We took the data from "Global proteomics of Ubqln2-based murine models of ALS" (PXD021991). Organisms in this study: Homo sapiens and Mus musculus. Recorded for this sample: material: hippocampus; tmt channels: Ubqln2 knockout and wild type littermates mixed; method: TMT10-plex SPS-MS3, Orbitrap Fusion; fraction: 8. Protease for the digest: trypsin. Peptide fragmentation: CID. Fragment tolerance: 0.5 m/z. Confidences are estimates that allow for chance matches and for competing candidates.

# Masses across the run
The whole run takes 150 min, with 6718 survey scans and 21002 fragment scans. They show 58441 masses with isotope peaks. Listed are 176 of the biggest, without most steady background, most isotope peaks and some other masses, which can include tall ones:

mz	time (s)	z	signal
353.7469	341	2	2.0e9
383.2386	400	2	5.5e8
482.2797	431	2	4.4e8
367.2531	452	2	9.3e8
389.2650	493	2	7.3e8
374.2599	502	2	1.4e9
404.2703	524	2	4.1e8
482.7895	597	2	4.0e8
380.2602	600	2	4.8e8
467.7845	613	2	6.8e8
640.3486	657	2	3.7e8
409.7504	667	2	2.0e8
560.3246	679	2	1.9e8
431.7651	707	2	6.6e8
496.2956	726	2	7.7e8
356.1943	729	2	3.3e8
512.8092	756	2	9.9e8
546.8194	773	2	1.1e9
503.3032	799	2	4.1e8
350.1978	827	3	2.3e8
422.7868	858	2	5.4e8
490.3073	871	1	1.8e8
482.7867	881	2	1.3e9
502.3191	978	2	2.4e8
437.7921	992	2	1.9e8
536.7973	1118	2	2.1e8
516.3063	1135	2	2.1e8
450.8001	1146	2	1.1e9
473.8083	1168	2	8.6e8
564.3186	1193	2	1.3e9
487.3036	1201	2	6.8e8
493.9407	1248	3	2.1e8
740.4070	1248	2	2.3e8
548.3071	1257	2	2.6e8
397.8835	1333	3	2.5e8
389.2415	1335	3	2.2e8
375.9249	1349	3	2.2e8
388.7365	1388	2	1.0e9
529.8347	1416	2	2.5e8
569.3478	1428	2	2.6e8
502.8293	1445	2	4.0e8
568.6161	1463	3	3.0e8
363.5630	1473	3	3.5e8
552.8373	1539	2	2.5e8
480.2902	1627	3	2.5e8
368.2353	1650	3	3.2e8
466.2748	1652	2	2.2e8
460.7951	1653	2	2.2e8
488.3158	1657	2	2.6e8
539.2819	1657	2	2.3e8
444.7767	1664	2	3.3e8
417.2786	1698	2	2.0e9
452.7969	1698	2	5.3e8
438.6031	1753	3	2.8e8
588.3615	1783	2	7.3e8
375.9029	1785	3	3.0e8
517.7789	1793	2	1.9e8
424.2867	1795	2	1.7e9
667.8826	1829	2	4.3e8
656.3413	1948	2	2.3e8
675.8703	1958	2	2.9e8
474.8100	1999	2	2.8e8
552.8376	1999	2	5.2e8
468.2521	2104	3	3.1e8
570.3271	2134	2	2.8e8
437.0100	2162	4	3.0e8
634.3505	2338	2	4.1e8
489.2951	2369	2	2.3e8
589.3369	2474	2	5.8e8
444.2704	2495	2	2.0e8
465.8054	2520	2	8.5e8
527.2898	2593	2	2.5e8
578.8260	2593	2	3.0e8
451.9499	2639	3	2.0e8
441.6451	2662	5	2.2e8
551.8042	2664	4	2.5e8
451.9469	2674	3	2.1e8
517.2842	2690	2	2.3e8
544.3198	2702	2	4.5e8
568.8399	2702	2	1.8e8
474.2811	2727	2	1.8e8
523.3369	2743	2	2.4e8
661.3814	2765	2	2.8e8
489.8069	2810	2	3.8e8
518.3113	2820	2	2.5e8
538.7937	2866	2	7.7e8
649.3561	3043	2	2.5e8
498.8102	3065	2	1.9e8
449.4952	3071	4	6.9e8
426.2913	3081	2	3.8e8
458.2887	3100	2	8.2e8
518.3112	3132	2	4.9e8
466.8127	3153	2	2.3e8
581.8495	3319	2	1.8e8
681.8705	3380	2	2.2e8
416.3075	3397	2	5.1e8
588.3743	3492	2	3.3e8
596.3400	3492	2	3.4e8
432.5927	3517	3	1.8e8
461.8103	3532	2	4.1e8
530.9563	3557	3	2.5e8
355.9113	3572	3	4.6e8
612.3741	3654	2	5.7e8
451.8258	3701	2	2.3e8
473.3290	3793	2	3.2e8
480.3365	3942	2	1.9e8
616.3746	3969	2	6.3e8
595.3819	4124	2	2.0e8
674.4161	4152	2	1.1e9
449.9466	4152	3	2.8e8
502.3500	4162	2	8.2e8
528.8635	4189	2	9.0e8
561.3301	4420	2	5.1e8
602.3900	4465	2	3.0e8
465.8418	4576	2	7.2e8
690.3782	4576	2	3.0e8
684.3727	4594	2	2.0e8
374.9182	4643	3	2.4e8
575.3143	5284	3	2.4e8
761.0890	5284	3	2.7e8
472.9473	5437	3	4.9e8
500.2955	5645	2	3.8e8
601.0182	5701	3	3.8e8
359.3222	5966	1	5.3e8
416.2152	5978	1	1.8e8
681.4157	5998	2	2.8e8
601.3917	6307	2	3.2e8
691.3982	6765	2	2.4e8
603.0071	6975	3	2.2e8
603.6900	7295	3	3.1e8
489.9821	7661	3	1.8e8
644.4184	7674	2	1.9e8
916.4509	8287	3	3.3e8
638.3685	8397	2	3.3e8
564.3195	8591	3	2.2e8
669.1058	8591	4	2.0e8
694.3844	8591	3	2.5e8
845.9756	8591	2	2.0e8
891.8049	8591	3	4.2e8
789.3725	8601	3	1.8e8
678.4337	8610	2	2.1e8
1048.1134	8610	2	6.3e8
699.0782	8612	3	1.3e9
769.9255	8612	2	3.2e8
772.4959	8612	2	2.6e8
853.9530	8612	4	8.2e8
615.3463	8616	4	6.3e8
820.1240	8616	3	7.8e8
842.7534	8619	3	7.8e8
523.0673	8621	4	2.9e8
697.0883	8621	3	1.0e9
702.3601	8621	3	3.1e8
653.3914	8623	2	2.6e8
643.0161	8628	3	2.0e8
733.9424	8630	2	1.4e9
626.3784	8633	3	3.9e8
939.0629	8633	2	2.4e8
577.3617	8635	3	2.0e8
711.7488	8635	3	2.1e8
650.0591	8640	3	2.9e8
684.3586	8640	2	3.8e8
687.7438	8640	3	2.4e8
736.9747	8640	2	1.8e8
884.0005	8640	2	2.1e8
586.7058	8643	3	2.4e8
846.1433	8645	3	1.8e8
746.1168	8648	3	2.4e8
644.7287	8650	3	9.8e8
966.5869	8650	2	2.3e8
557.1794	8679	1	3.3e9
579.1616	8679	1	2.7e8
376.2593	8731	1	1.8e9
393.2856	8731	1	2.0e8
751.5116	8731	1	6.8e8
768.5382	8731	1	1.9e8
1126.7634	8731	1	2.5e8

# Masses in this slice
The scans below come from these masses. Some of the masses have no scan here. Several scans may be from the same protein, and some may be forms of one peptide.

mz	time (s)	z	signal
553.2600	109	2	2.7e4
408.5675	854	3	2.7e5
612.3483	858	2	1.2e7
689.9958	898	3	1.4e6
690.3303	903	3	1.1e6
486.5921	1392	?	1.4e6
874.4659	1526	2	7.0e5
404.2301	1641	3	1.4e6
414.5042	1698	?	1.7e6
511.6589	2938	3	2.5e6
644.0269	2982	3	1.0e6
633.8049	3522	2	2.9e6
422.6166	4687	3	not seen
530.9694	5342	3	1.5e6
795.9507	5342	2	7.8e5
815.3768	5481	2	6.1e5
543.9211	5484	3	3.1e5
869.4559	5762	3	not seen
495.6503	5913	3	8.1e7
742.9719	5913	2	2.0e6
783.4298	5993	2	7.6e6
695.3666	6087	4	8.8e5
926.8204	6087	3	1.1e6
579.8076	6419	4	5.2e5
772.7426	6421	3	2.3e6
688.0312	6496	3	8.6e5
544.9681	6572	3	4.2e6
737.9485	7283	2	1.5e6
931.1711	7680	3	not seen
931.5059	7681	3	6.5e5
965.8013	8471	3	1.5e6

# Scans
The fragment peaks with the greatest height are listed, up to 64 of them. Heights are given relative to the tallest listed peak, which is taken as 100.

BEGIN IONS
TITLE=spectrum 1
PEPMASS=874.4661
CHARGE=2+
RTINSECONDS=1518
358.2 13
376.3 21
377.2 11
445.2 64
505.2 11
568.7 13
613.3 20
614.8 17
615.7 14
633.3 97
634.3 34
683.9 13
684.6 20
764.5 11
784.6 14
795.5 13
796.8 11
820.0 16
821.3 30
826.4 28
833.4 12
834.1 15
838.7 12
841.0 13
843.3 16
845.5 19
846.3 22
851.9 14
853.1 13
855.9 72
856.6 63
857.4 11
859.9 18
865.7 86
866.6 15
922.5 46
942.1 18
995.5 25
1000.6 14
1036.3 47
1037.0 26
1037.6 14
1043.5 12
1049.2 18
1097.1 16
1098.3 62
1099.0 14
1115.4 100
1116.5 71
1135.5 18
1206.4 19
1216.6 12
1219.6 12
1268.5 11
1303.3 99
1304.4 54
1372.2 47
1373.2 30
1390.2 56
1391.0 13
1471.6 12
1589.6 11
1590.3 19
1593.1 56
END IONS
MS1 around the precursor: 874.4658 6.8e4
Likeliest peptide: (tmt)-QSPAVNSSDQEK(tmt)
Estimated confidence: very strong, 99%
Identified fragments: 376.3: y1 +K(tmt), 505.2: y2 +E, 633.3: y3 +Q, 922.5: y6 +SSD, 1036.3: y7 +N, 1135.5: y8 +V, 1206.4: y9 +A, 1303.3: y10 +P, 358.2: b1 +(tmt)-Q, 445.2: b2 +S, 613.3: b4 +PA, 826.4: b6 +VN, 1115.4: b9 +SSD, 865.7: parent-H2O²⁺, 634.3: y3 isotope, 1116.5: b9 isotope, 1304.4: y10 isotope

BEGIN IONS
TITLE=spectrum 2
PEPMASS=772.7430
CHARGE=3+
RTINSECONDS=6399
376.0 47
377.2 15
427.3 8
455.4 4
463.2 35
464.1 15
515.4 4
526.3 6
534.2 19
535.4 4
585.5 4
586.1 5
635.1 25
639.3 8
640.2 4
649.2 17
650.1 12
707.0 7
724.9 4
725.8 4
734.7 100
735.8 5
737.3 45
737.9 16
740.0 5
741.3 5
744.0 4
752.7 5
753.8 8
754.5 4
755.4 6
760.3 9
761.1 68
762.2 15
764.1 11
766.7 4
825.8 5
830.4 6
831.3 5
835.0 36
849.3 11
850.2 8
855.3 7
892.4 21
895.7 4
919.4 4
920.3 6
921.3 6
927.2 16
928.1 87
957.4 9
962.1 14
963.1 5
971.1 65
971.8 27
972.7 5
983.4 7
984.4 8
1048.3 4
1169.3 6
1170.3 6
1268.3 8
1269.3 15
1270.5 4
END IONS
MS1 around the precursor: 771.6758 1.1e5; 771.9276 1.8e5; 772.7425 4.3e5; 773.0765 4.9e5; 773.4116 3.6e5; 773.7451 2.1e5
Likeliest peptide: (tmt)-PGAALESGAGEVQAAEDASK(tmt)
Estimated confidence: very strong, 99%
Identified fragments: 376.0: y1 +K(tmt), 463.2: y2 +S, 534.2: y3 +A, 649.2: y4 +D, 849.3: y6 +AE, 920.3: y7 +A, 526.3: b4, 639.3: b5 +L, 855.3: b7 +ES, 983.4: b9 +GA, 1169.3: b11 +GE, 635.1: b12²⁺ +V, 734.7: b14²⁺ +QA, 892.4: b17²⁺ +AED, 927.2: b18²⁺ +A, 971.1: b19²⁺ +S, 760.3: y5-H2O, 761.1: b15-H2O²⁺, 377.2: y1 isotope, 464.1: y2 isotope, 535.4: y3 isotope, 640.2: b5 isotope, 850.2: y6 isotope

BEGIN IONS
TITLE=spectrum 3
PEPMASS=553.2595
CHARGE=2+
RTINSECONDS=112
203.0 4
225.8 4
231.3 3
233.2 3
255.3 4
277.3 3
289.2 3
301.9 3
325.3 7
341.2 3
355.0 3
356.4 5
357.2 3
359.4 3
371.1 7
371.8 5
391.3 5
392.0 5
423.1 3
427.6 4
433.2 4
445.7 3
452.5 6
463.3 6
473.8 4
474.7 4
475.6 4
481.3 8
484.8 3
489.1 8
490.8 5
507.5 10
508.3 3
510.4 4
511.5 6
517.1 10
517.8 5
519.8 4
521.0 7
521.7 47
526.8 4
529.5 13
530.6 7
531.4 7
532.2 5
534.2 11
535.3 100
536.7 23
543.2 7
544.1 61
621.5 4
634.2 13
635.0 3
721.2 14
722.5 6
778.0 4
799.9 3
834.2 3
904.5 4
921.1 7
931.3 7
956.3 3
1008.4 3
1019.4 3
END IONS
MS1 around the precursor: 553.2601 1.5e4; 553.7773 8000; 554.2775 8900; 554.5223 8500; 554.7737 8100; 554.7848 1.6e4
Likeliest peptide: no confident match

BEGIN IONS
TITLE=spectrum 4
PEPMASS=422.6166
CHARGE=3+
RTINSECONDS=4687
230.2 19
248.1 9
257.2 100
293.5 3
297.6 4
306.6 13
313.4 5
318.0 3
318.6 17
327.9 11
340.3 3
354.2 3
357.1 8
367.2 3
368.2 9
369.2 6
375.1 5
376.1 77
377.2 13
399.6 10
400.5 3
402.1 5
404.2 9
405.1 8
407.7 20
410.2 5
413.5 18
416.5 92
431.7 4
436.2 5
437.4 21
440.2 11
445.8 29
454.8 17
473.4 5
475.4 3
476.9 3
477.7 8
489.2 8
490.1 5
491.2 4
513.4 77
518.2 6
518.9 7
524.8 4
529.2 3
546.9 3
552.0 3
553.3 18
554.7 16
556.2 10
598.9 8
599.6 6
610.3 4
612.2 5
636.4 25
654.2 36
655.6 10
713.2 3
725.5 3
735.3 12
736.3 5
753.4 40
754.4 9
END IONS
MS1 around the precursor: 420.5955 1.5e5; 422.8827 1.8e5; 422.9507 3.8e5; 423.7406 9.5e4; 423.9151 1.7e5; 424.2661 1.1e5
Likeliest peptide: (tmt)-PIITVHK(tmt)
Estimated confidence: strong, 95%
Identified fragments: 376.1: y1 +K(tmt), 513.4: y2 +H, 257.2: y2²⁺, 612.2: y3 +V, 306.6: y3²⁺, 713.2: y4 +T, 357.1: y4²⁺, 440.2: b2 +(tmt)-PI, 553.3: b3 +I, 654.2: b4 +T, 327.9: b4²⁺, 753.4: b5 +V, 445.8: b6²⁺ +H, 636.4: b4-H2O, 318.6: b4-H2O²⁺, 368.2: b5-H2O²⁺, 416.5: parent-H2O³⁺, 754.4: b5 isotope

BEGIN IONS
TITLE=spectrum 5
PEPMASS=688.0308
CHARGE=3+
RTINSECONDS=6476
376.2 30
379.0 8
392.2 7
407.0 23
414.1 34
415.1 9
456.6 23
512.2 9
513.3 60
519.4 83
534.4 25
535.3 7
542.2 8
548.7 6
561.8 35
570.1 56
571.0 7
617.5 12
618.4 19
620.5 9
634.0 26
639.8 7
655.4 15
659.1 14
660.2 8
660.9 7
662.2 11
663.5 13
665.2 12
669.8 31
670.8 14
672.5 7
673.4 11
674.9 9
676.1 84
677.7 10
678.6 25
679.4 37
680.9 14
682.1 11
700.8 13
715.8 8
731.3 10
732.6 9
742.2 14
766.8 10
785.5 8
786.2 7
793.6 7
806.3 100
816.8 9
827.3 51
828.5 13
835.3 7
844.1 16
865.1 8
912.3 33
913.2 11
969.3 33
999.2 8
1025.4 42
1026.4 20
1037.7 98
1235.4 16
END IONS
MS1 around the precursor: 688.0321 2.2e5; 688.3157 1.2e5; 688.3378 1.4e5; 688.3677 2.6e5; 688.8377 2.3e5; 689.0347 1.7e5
Likeliest peptide: (tmt)-PGEAAGAELPLPEAGGPGSR
Estimated confidence: strong, 90%
Identified fragments: 827.3: y9, 414.1: y9²⁺, 1037.7: y11 +PL, 519.4: y11²⁺, 676.1: y14²⁺ +AEL, 513.3: b3 +(tmt)-PGE, 655.4: b5 +AA, 392.2: b7²⁺ +GA, 912.3: b8 +E, 1025.4: b9 +L, 561.8: b10²⁺ +P, 618.4: b11²⁺ +L, 512.2: y6-H2O, 828.5: y9 isotope, 913.2: b8 isotope, 1026.4: b9 isotope

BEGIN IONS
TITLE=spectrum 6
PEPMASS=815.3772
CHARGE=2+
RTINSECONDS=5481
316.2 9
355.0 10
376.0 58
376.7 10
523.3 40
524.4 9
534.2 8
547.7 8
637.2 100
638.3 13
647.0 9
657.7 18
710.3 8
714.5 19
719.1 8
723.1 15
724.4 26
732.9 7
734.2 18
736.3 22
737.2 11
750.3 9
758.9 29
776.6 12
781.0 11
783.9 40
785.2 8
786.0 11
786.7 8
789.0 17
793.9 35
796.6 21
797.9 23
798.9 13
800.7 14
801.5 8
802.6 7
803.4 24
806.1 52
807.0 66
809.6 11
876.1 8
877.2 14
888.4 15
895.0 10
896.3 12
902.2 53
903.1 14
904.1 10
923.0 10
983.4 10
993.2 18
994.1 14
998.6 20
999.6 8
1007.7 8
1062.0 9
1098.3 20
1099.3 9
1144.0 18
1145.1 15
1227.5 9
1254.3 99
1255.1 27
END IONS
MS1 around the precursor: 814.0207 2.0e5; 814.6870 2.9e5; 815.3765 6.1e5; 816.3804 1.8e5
Likeliest peptide: (ac)-AAMSEDSC(cam)VNFK(tmt)
Estimated confidence: very strong, 99%
Identified fragments: 376.0: y1 +K(tmt), 523.3: y2 +F, 637.2: y3 +N, 736.3: y4 +V, 896.3: y5 +C(cam), 983.4: y6 +S, 1098.3: y7 +D, 1227.5: y8 +E, 657.7: y9²⁺ +S, 758.9: y11²⁺ +AM, 316.2: b3 +(ac)-AAM, 647.0: b6 +SED, 734.2: b7 +S, 993.2: b9 +C(cam)V, 1254.3: b11 +NF, 719.1: y4-NH3, 876.1: b8-H2O, 806.1: parent-H2O²⁺, 807.0: parent-NH3²⁺, 524.4: y2 isotope, 638.3: y3 isotope, 737.2: y4 isotope, 994.1: b9 isotope, 1099.3: y7 isotope, 1255.1: b11 isotope

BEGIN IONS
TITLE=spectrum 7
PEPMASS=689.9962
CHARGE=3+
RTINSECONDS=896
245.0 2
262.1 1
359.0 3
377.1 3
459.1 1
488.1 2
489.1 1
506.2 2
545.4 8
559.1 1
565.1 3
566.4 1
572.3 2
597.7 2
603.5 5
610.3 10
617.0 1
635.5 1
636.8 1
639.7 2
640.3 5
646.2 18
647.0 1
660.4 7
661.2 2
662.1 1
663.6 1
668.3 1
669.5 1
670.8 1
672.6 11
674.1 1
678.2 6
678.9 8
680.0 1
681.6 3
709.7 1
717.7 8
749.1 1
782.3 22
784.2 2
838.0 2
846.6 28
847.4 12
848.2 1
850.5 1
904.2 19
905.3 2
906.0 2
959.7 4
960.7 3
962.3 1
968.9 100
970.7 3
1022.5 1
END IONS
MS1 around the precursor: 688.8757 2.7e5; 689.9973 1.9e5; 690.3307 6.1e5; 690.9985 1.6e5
Likeliest peptide: (tmt)-K(tmt)NTGTEETNEEDEN
Estimated confidence: very strong, 99%
Identified fragments: 377.1: y3 +DEN, 545.4: b6²⁺, 610.3: b7²⁺ +E, 660.4: b8²⁺ +T, 717.7: b9²⁺ +N, 782.3: b10²⁺ +E, 846.6: b11²⁺ +E, 904.2: b12²⁺ +D, 968.9: b13²⁺ +E, 245.0: y2-NH3, 359.0: y3-H2O

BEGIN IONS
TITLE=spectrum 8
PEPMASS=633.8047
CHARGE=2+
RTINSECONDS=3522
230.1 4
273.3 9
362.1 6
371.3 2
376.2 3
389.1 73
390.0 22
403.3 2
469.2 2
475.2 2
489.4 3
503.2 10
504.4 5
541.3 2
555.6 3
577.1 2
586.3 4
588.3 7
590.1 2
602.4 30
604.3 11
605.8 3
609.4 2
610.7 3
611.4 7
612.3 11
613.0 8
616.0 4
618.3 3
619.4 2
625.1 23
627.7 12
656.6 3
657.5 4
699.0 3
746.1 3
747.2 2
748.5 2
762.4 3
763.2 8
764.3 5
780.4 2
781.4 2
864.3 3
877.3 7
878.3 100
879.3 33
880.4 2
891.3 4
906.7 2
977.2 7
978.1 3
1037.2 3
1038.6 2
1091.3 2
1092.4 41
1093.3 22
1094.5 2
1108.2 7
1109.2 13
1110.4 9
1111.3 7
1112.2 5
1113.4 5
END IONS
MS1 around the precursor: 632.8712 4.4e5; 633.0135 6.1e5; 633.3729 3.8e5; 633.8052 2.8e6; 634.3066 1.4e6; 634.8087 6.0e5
Likeliest peptide: (tmt)-C(cam)LEMDVDR
Estimated confidence: very strong, 99%
Identified fragments: 389.1: y3 +VDR, 877.3: y7, 503.2: b2 +(tmt)-C(cam)L, 763.2: b4 +EM, 878.3: b5 +D, 1092.4: b7 +VD, 362.1: a1, 475.2: a2, 604.3: a3, 879.3: b5 isotope, 1093.3: b7 isotope

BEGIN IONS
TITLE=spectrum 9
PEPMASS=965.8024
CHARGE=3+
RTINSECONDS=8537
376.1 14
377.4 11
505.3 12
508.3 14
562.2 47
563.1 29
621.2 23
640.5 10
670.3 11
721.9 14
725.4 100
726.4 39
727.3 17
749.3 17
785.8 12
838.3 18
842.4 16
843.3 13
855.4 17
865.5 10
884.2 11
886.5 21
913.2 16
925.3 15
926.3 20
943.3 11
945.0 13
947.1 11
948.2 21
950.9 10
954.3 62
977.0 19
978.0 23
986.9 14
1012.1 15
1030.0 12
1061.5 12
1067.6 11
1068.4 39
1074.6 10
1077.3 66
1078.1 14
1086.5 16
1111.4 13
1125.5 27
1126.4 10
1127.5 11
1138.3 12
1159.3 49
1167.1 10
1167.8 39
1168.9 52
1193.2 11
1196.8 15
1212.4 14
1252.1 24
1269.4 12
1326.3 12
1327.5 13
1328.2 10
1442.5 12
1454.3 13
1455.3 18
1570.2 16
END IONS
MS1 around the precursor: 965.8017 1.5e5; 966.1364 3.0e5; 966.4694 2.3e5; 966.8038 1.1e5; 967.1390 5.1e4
Likeliest peptide: (tmt)-FMIQGGDFSNQN(deam)GTGGESIYGEK(tmt)
Estimated confidence: weak, 55%
Runners-up: (tmt)-FMIQGGDFSN(deam)QNGTGGESIYGEK(tmt), weak, 40%
Identified fragments for the first candidate: 376.1: y1 +K(tmt), 505.3: y2 +E, 562.2: y3 +G, 725.4: y4 +Y, 838.3: y5 +I, 925.3: y6 +S, 1111.4: y8 +GE, 1269.4: y10 +TG, 842.4: y14²⁺, 1138.3: y20²⁺, 508.3: b2 +(tmt)-FM, 621.2: b3 +I, 749.3: b4 +Q, 1125.5: b8, 1212.4: b9 +S, 1167.8: b20²⁺, 855.4: b14-H2O²⁺, 977.0: b17-H2O²⁺, 1077.3: b19-H2O²⁺, 785.8: y13²⁺ or b12²⁺, 726.4: y4 isotope, 1126.4: b8 isotope

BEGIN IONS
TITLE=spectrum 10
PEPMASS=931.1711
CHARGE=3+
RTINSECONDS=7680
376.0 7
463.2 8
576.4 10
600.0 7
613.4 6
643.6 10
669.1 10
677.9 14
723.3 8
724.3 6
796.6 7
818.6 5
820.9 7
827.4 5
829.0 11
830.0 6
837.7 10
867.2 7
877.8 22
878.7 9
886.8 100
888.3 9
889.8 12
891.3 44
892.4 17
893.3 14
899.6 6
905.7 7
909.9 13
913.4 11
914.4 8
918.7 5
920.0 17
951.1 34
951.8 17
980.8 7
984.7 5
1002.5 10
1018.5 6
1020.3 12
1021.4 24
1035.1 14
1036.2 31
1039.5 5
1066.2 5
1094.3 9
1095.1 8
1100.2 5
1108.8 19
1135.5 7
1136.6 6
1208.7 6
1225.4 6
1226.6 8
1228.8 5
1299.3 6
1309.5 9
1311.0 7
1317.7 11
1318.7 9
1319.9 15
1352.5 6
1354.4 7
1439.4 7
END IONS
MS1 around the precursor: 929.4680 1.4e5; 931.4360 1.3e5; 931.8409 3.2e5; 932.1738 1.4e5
Likeliest peptide: (tmt)-RNGLLSNQLQSSEDEPAFISK(tmt)
Estimated confidence: strong, 90%
Identified fragments: 376.0: y1 +K(tmt), 463.2: y2 +S, 576.4: y3 +I, 723.3: y4 +F, 891.3: y6 +PA, 1020.3: y7 +E, 1135.5: y8 +D, 1225.4: b9, 613.4: b9²⁺, 829.0: b13²⁺, 886.8: b14²⁺ +D, 951.1: b15²⁺ +E, 1035.1: b17²⁺ +PA, 1002.5: y7-H2O, 1094.3: b8-H2O, 877.8: b14-NH3²⁺ or b14-H2O²⁺, 1108.8: b18²⁺ or y18-H2O²⁺, 892.4: y6 isotope, 1136.6: y8 isotope

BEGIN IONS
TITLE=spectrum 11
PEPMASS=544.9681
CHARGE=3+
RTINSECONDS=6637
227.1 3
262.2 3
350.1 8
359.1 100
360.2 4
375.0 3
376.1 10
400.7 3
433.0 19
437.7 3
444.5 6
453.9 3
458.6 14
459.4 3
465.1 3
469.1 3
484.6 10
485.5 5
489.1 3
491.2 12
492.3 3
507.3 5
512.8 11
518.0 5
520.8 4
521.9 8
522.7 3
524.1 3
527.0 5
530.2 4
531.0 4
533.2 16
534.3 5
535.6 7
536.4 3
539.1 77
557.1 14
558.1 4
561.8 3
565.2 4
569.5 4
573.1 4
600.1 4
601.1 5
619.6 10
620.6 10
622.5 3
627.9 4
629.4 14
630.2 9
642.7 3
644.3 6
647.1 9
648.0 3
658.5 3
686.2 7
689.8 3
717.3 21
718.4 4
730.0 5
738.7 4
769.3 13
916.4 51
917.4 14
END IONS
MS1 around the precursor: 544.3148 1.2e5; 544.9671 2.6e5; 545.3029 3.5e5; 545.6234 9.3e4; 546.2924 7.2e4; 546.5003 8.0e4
Likeliest peptide: (tmt)-EVVPDFPEDK(tmt)
Estimated confidence: very strong, 99%
Identified fragments: 491.2: y2 +DK(tmt), 717.3: y4 +PE, 433.0: y5²⁺ +F, 359.1: b1 +(tmt)-E, 557.1: b3 +VV, 769.3: b5 +PD, 916.4: b6 +F, 458.6: b6²⁺, 629.4: b9²⁺ +PED, 376.1: y1 or b5-H2O²⁺, 360.2: b1 isotope, 492.3: y2 isotope, 558.1: b3 isotope, 718.4: y4 isotope, 917.4: b6 isotope

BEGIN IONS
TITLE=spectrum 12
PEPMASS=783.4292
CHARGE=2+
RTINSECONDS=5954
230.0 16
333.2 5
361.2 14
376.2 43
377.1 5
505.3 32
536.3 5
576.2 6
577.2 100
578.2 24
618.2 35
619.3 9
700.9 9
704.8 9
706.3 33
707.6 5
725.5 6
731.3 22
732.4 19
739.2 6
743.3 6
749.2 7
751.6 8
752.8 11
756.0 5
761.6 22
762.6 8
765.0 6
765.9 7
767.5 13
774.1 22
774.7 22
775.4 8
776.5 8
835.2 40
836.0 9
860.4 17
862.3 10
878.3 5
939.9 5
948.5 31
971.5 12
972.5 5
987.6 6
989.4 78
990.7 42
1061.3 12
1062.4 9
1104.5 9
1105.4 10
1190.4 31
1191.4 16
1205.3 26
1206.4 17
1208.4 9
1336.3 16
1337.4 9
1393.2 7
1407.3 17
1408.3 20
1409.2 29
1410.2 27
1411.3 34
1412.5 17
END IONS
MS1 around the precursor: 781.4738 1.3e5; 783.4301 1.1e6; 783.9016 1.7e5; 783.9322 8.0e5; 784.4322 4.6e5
Likeliest peptide: (tmt)-MTDEEILEK(tmt)
Estimated confidence: very strong, 99%
Identified fragments: 376.2: y1 +K(tmt), 505.3: y2 +E, 618.2: y3 +L, 731.3: y4 +I, 860.4: y5 +E, 989.4: y6 +E, 1104.5: y7 +D, 1205.3: y8 +T, 361.2: b1 +(tmt)-M, 577.2: b3 +TD, 706.3: b4 +E, 835.2: b5 +E, 948.5: b6 +I, 1061.3: b7 +L, 1190.4: b8 +E, 971.5: y6-H2O, 333.2: a1, 377.1: y1 isotope, 578.2: b3 isotope, 619.3: y3 isotope, 836.0: b5 isotope, 1062.4: b7 isotope, 1191.4: b8 isotope, 1206.4: y8 isotope

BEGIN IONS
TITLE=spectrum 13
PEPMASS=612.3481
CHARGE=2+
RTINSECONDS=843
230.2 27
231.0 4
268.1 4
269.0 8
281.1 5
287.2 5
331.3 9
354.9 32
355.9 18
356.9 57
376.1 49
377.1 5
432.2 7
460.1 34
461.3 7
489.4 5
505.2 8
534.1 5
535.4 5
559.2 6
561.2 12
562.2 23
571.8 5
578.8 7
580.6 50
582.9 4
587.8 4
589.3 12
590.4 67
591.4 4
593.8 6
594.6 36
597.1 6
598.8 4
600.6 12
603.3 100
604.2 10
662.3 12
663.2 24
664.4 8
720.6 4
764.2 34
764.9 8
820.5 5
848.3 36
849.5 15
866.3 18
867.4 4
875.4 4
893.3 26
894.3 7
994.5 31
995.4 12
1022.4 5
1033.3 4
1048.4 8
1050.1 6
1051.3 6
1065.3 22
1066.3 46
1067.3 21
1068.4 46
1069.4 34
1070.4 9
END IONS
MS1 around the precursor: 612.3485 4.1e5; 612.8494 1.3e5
Likeliest peptide: (tmt)-TETTGEK(tmt)
Estimated confidence: very strong, 99%
Identified fragments: 376.1: y1 +K(tmt), 505.2: y2 +E, 562.2: y3 +G, 663.2: y4 +T, 764.2: y5 +T, 893.3: y6 +E, 460.1: b2 +(tmt)-TE, 561.2: b3 +T, 662.3: b4 +T, 848.3: b6 +GE, 875.4: y6-H2O, 432.2: a2, 603.3: parent-H2O²⁺, 377.1: y1 isotope, 664.4: y4 isotope, 894.3: y6 isotope

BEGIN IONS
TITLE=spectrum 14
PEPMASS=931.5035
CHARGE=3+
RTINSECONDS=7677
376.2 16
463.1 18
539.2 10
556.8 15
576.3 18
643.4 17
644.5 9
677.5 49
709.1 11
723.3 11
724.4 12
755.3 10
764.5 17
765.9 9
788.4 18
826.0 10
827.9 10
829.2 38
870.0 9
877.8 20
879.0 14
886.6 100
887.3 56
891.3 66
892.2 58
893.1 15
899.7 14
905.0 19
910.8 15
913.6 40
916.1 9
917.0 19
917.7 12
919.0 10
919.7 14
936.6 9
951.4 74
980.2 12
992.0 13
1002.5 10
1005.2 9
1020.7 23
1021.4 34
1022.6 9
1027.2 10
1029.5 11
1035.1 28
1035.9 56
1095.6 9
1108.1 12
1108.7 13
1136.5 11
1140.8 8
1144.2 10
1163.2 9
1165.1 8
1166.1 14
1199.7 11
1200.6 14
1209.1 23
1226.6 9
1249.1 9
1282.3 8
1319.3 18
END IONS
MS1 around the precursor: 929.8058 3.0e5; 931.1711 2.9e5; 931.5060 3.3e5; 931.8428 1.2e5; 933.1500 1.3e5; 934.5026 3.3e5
Likeliest peptide: (tmt)-RNGLLSNQLQSSEDEPAFISK(tmt) at M+1
Estimated confidence: moderate, 80%
Identified fragments: 376.2: y1 +K(tmt), 463.1: y2 +S, 576.3: y3 +I, 723.3: y4 +F, 891.3: y6 +PA, 1020.7: y7 +E, 1005.2: y16²⁺, 556.8: b8²⁺, 677.5: b10²⁺ +LQ, 764.5: b12²⁺ +SS, 829.2: b13²⁺ +E, 886.6: b14²⁺ +D, 951.4: b15²⁺ +E, 1035.1: b17²⁺ +PA, 1108.7: b18²⁺ +F, 1165.1: b19²⁺ +I, 1002.5: y7-H2O, 539.2: b3-H2O, 1095.6: b8-NH3, 1199.7: b20-H2O²⁺

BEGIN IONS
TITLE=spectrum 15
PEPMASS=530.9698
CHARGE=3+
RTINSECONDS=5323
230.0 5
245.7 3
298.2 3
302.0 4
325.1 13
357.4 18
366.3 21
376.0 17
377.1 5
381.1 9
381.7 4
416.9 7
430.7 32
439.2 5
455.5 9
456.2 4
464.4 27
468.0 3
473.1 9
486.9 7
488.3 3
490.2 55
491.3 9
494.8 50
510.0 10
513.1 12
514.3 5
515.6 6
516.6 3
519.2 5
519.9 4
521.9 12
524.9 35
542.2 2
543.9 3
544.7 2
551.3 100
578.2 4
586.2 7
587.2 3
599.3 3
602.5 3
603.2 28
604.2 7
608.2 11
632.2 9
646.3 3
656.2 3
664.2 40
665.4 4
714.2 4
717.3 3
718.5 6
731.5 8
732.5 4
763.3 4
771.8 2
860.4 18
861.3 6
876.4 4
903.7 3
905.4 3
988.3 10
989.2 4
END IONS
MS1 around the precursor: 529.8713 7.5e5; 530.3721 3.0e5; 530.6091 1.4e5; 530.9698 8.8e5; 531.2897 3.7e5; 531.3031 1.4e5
Likeliest peptide: (tmt)-SESMPVQLNK(tmt)
Estimated confidence: very strong, 99%
Identified fragments: 376.0: y1 +K(tmt), 490.2: y2 +N, 603.2: y3 +L, 731.5: y4 +Q, 366.3: y4²⁺, 464.4: y6²⁺ +PV, 664.2: b4, 381.1: b5²⁺ +P, 860.4: b6 +V, 430.7: b6²⁺, 988.3: b7 +Q, 494.8: b7²⁺, 551.3: b8²⁺ +L, 608.2: b9²⁺ +N, 473.1: y2-NH3, 646.3: b4-H2O, 524.9: parent-H2O³⁺, 377.1: y1 isotope, 491.3: y2 isotope, 604.2: y3 isotope, 732.5: y4 isotope, 861.3: b6 isotope, 989.2: b7 isotope

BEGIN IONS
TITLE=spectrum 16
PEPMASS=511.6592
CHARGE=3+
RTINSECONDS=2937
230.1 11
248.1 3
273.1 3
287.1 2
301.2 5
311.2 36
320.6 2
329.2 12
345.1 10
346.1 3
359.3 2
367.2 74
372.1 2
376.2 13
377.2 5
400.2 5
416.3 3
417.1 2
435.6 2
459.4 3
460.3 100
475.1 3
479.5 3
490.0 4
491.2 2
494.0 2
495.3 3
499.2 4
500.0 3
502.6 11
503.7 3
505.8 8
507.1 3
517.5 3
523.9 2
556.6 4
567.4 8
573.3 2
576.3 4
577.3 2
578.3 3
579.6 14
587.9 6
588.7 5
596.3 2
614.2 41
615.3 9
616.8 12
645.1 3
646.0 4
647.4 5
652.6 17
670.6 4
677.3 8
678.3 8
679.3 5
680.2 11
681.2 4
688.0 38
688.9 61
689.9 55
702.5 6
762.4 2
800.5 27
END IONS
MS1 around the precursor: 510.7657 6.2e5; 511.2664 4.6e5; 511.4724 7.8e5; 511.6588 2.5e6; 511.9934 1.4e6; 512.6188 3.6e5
Likeliest peptide: (tmt)-AVVDADK(tmt)K(tmt)
Estimated confidence: very strong, 99%
Identified fragments: 376.2: y1 +K(tmt), 367.2: y2²⁺ +K(tmt), 460.3: y4²⁺ +AD, 616.8: y7²⁺ +VVD, 301.2: b1 +(tmt)-A, 400.2: b2 +V, 499.2: b3 +V, 614.2: b4 +D, 800.5: b6 +AD, 579.6: b7²⁺ +K(tmt), 273.1: a1, 377.2: y1 isotope, 615.3: b4 isotope

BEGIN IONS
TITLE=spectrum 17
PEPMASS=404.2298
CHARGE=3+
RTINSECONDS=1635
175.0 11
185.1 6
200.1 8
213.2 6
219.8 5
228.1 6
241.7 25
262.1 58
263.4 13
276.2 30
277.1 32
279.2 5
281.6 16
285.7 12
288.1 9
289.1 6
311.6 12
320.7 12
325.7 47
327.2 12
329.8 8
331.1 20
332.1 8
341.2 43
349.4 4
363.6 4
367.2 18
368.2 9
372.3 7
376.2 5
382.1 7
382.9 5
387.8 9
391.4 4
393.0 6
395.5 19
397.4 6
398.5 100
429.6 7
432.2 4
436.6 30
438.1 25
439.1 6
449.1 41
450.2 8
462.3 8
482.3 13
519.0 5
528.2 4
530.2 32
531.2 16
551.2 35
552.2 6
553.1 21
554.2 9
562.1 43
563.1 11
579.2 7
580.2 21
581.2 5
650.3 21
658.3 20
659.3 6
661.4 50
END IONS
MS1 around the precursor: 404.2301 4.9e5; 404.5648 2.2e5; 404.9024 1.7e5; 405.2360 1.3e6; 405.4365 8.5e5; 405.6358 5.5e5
Likeliest peptide: (tmt)-HDAQEILR
Estimated confidence: strong, 95%
Identified fragments: 175.0: y1 +R, 288.1: y2 +L, 530.2: y4 +EI, 658.3: y5 +Q, 329.8: y5²⁺, 367.2: b1 +(tmt)-H, 482.3: b2 +D, 241.7: b2²⁺, 553.1: b3 +A, 277.1: b3²⁺, 341.2: b4²⁺ +Q, 462.3: b6²⁺ +EI, 554.2: b3 isotope, 659.3: y5 isotope

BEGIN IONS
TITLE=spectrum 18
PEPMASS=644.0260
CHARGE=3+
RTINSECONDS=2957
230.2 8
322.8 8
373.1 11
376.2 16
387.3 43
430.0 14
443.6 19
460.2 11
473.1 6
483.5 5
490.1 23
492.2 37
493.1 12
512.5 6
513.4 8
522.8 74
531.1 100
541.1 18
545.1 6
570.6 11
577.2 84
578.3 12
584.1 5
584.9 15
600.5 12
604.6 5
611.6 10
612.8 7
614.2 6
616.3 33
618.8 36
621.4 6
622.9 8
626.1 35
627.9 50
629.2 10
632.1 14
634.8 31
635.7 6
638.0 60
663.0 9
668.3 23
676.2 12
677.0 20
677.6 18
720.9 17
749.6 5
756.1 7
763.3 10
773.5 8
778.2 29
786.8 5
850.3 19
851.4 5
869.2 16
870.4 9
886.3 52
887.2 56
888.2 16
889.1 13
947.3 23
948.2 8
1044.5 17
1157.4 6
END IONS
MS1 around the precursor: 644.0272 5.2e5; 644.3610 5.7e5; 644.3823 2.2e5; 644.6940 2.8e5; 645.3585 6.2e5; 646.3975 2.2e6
Likeliest peptide: (tmt)-EREELPPSSVSNK(tmt)
Estimated confidence: very strong, 99%
Identified fragments: 376.2: y1 +K(tmt), 490.1: y2 +N, 577.2: y3 +S, 676.2: y4 +V, 763.3: y5 +S, 850.3: y6 +S, 947.3: y7 +P, 1044.5: y8 +P, 522.8: y8²⁺, 1157.4: y9 +L, 786.8: y12²⁺ +REE, 322.8: b3²⁺ +(tmt)-ERE, 387.3: b4²⁺ +E, 886.3: b5 +L, 443.6: b5²⁺, 492.2: b6²⁺ +P, 541.1: b7²⁺ +P, 584.1: b8²⁺ +S, 627.9: b9²⁺ +S, 677.6: b10²⁺ +V, 720.9: b11²⁺ +S, 473.1: y2-NH3, 634.8: y10-H2O²⁺, 626.1: b3-H2O, 756.1: b4-NH3, 869.2: b5-NH3, 618.8: b9-H2O²⁺, 668.3: b10-H2O²⁺, 616.3: a3, 638.0: parent-H2O³⁺, 578.3: y3 isotope, 851.4: y6 isotope, 870.4: b5-NH3 isotope, 948.2: y7 isotope

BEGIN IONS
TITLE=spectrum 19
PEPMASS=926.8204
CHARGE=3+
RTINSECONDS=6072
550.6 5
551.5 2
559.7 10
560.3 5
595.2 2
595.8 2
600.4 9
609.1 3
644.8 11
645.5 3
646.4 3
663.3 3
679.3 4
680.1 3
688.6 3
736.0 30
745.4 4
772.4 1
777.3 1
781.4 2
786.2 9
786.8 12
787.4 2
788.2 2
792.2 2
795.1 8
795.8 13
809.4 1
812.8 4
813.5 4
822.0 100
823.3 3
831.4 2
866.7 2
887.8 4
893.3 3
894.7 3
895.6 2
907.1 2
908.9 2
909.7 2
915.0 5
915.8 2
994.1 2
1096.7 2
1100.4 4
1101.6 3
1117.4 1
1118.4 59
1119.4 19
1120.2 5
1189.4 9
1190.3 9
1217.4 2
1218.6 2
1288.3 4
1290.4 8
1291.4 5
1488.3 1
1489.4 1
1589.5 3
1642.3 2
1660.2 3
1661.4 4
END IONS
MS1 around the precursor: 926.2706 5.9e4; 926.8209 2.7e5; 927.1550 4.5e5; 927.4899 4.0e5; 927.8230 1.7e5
Likeliest peptide: (tmt)-ATSVAEDQSVASLTAPQTEETGK(tmt)
Estimated confidence: strong, 90%
Identified fragments: 663.3: y4, 893.3: y6 +TE, 1189.4: y9 +APQ, 1290.4: y10 +T, 1217.4: b10, 1288.3: b11 +A, 644.8: b11²⁺, 1589.5: b14 +SLT, 795.8: b14²⁺, 994.1: b18²⁺, 679.3: b12-H2O²⁺, 736.0: b13-H2O²⁺, 786.2: b14-H2O²⁺, 559.7: y8²⁺ or b9²⁺, 822.0: b15-H2O²⁺ or y14-H2O²⁺, 1118.4: y8 or b9, 1291.4: y10 isotope

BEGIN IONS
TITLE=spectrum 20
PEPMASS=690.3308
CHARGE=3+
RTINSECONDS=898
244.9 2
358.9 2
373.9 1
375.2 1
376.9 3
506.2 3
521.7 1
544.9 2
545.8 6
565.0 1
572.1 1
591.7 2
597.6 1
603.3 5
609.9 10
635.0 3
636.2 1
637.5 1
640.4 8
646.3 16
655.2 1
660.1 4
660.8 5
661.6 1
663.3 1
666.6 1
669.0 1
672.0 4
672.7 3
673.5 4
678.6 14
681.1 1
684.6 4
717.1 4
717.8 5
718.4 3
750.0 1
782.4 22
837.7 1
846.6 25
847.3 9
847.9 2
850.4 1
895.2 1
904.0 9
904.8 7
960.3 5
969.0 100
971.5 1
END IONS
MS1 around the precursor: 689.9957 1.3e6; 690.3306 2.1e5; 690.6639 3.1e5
Likeliest peptide: (tmt)-K(tmt)NTGTEETNEEDEN at M+1
Estimated confidence: strong, 90%
Runners-up: (tmt)-K(tmt)N(deam)TGTEETNEEDEN, very weak, 10%
Identified fragments for the first candidate: 376.9: y3 +DEN, 635.0: y5 +EE, 960.3: b5, 609.9: b7²⁺ +EE, 660.1: b8²⁺ +T, 717.1: b9²⁺ +N, 846.6: b11²⁺ +EE, 904.0: b12²⁺ +D, 244.9: y2-NH3, 636.2: y5 isotope

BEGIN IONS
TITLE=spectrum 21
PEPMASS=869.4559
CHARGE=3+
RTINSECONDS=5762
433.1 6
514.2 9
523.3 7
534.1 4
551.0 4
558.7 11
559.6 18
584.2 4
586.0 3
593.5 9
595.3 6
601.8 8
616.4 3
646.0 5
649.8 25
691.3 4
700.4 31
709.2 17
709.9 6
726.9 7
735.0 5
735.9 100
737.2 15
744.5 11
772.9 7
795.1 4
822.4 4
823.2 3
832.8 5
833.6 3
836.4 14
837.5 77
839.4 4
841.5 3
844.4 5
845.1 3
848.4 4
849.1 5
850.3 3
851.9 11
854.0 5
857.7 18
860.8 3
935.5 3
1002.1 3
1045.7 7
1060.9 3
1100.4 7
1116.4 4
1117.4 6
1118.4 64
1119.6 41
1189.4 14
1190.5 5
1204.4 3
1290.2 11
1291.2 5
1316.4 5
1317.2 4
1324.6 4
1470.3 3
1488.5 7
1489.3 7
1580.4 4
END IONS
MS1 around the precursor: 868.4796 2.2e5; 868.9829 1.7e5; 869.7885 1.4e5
Compared with scan 19, this peptide measures about 172.09 Da lighter. The peaks in common include scan 19's y9. Moved by the same mass, divided by the ion's charge: scan 19's b11 to 1116.4 (b9 here), b11²⁺ to 558.7 (b9²⁺ here), y10 to 1118.4 (y8 here).
Likeliest peptide: (tmt)-SVAEDQSVASLTAPQTEETGK(tmt)
Estimated confidence: strong, 85%
Identified fragments: 433.1: y2 +GK(tmt), 534.1: y3 +T, 1118.4: y8, 559.6: y8²⁺, 1189.4: y9 +A, 595.3: y9²⁺, 616.4: b4, 1116.4: b9, 558.7: b9²⁺, 1316.4: b11 +SL, 709.2: b12²⁺ +T, 1488.5: b13 +A, 857.7: b15²⁺ +PQ, 1100.4: y8-H2O, 649.8: b11-H2O²⁺, 700.4: b12-H2O²⁺, 735.9: b13-H2O²⁺, 1119.6: y8 isotope, 1190.5: y9 isotope, 1317.2: b11 isotope, 1489.3: b13 isotope

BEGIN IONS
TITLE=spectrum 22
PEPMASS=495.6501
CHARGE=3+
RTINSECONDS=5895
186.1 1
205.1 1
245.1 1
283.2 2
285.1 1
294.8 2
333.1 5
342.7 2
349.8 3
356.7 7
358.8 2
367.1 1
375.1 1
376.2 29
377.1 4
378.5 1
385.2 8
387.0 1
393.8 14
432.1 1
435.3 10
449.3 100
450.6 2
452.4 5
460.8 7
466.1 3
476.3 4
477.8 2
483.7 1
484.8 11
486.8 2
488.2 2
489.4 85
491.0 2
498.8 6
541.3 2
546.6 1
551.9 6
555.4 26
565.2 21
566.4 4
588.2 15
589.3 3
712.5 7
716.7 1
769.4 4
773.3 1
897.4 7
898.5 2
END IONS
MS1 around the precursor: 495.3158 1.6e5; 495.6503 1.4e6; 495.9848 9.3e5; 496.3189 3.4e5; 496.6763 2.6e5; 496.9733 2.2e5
Likeliest peptide: (tmt)-HVVFGQVIK(tmt)
Estimated confidence: very strong, 99%
Identified fragments: 376.2: y1 +K(tmt), 588.2: y3 +VI, 358.8: y4²⁺ +Q, 460.8: y6²⁺ +FG, 466.1: b2 +(tmt)-HV, 565.2: b3 +V, 283.2: b3²⁺, 356.7: b4²⁺ +F, 769.4: b5 +G, 385.2: b5²⁺, 897.4: b6 +Q, 449.3: b6²⁺, 498.8: b7²⁺ +V, 555.4: b8²⁺ +I, 377.1: y1 isotope, 566.4: b3 isotope, 589.3: y3 isotope, 898.5: b6 isotope

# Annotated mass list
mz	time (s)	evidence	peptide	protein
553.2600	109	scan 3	unknown	-
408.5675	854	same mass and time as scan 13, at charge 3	(tmt)-TETTGEK(tmt)	Gucy1b1
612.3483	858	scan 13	(tmt)-TETTGEK(tmt)	Gucy1b1
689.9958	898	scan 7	(tmt)-K(tmt)NTGTEETNEEDEN	Gucy1b1
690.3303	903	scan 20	(tmt)-K(tmt)NTGTEETNEEDEN at M+1	Gucy1b1
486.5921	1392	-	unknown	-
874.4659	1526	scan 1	(tmt)-QSPAVNSSDQEK(tmt)	Relch
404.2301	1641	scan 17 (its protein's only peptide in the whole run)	(tmt)-HDAQEILR	Sgsm2 (rests on one peptide)
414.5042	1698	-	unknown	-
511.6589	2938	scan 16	(tmt)-AVVDADK(tmt)K(tmt)	Ddx46
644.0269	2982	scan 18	(tmt)-EREELPPSSVSNK(tmt)	Relch
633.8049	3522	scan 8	(tmt)-C(cam)LEMDVDR	Pak3
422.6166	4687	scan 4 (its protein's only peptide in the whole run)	(tmt)-PIITVHK(tmt)	Hcfc1 (rests on one peptide)
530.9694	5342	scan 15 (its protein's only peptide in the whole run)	(tmt)-SESMPVQLNK(tmt)	Tbc1d5 (rests on one peptide)
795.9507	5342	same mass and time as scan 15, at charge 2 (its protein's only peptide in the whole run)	(tmt)-SESMPVQLNK(tmt)	Tbc1d5 (rests on one peptide)
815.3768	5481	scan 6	(ac)-AAMSEDSC(cam)VNFK(tmt)	Il18
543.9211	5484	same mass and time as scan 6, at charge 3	(ac)-AAMSEDSC(cam)VNFK(tmt)	Il18
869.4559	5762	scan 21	(tmt)-SVAEDQSVASLTAPQTEETGK(tmt)	Map1a
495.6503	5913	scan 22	(tmt)-HVVFGQVIK(tmt)	Ppid
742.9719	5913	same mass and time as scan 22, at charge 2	(tmt)-HVVFGQVIK(tmt)	Ppid
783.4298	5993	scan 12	(tmt)-MTDEEILEK(tmt)	Pak3
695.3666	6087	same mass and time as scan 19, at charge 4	(tmt)-ATSVAEDQSVASLTAPQTEETGK(tmt)	Map1a
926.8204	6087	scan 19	(tmt)-ATSVAEDQSVASLTAPQTEETGK(tmt)	Map1a
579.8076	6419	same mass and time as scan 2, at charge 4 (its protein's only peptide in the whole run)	(tmt)-PGAALESGAGEVQAAEDASK(tmt)	Amer2 (rests on one peptide)
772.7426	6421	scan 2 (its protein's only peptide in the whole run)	(tmt)-PGAALESGAGEVQAAEDASK(tmt)	Amer2 (rests on one peptide)
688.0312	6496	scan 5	(tmt)-PGEAAGAELPLPEAGGPGSR	Nacad
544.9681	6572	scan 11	(tmt)-EVVPDFPEDK(tmt)	Map1a
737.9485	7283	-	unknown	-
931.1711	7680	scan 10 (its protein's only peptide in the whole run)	(tmt)-RNGLLSNQLQSSEDEPAFISK(tmt)	Kcnd2 (rests on one peptide)
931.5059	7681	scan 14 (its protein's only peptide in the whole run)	(tmt)-RNGLLSNQLQSSEDEPAFISK(tmt) at M+1 (uncertain)	Kcnd2, if the peptide is right (rests on one peptide)
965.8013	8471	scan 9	(tmt)-FMIQGGDFSNQN(deam)GTGGESIYGEK(tmt) (site uncertain)	Ppid

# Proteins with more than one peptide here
- Scans 1 and 18: 2 peptides of RAB11-binding protein RELCH (Relch, Q148V7). These scans cover residues 421-432 and 461-473 of its 1216 residues.
- Scans 7, 13 and 20: 2 peptides of Guanylate cyclase soluble subunit beta-1 (Gucy1b1, O54865). These scans cover residues 553-559 and 607-620 of its 620 residues.
- Scans 8 and 12: 2 peptides of Serine/threonine-protein kinase PAK 3 (Pak3, Q61036). These scans cover residues 261-269 and 514-521 of its 559 residues.
- Scans 9 and 22: 2 peptides of Peptidyl-prolyl cis-trans isomerase D (Ppid, Q9CR16). These scans cover residues 80-102 and 146-154 of its 370 residues.
- Scans 11, 19 and 21: 3 peptides of Microtubule-associated protein 1A (Map1a, Q9QYR6). These scans cover residues 593-602 and 841-863 of its 2776 residues.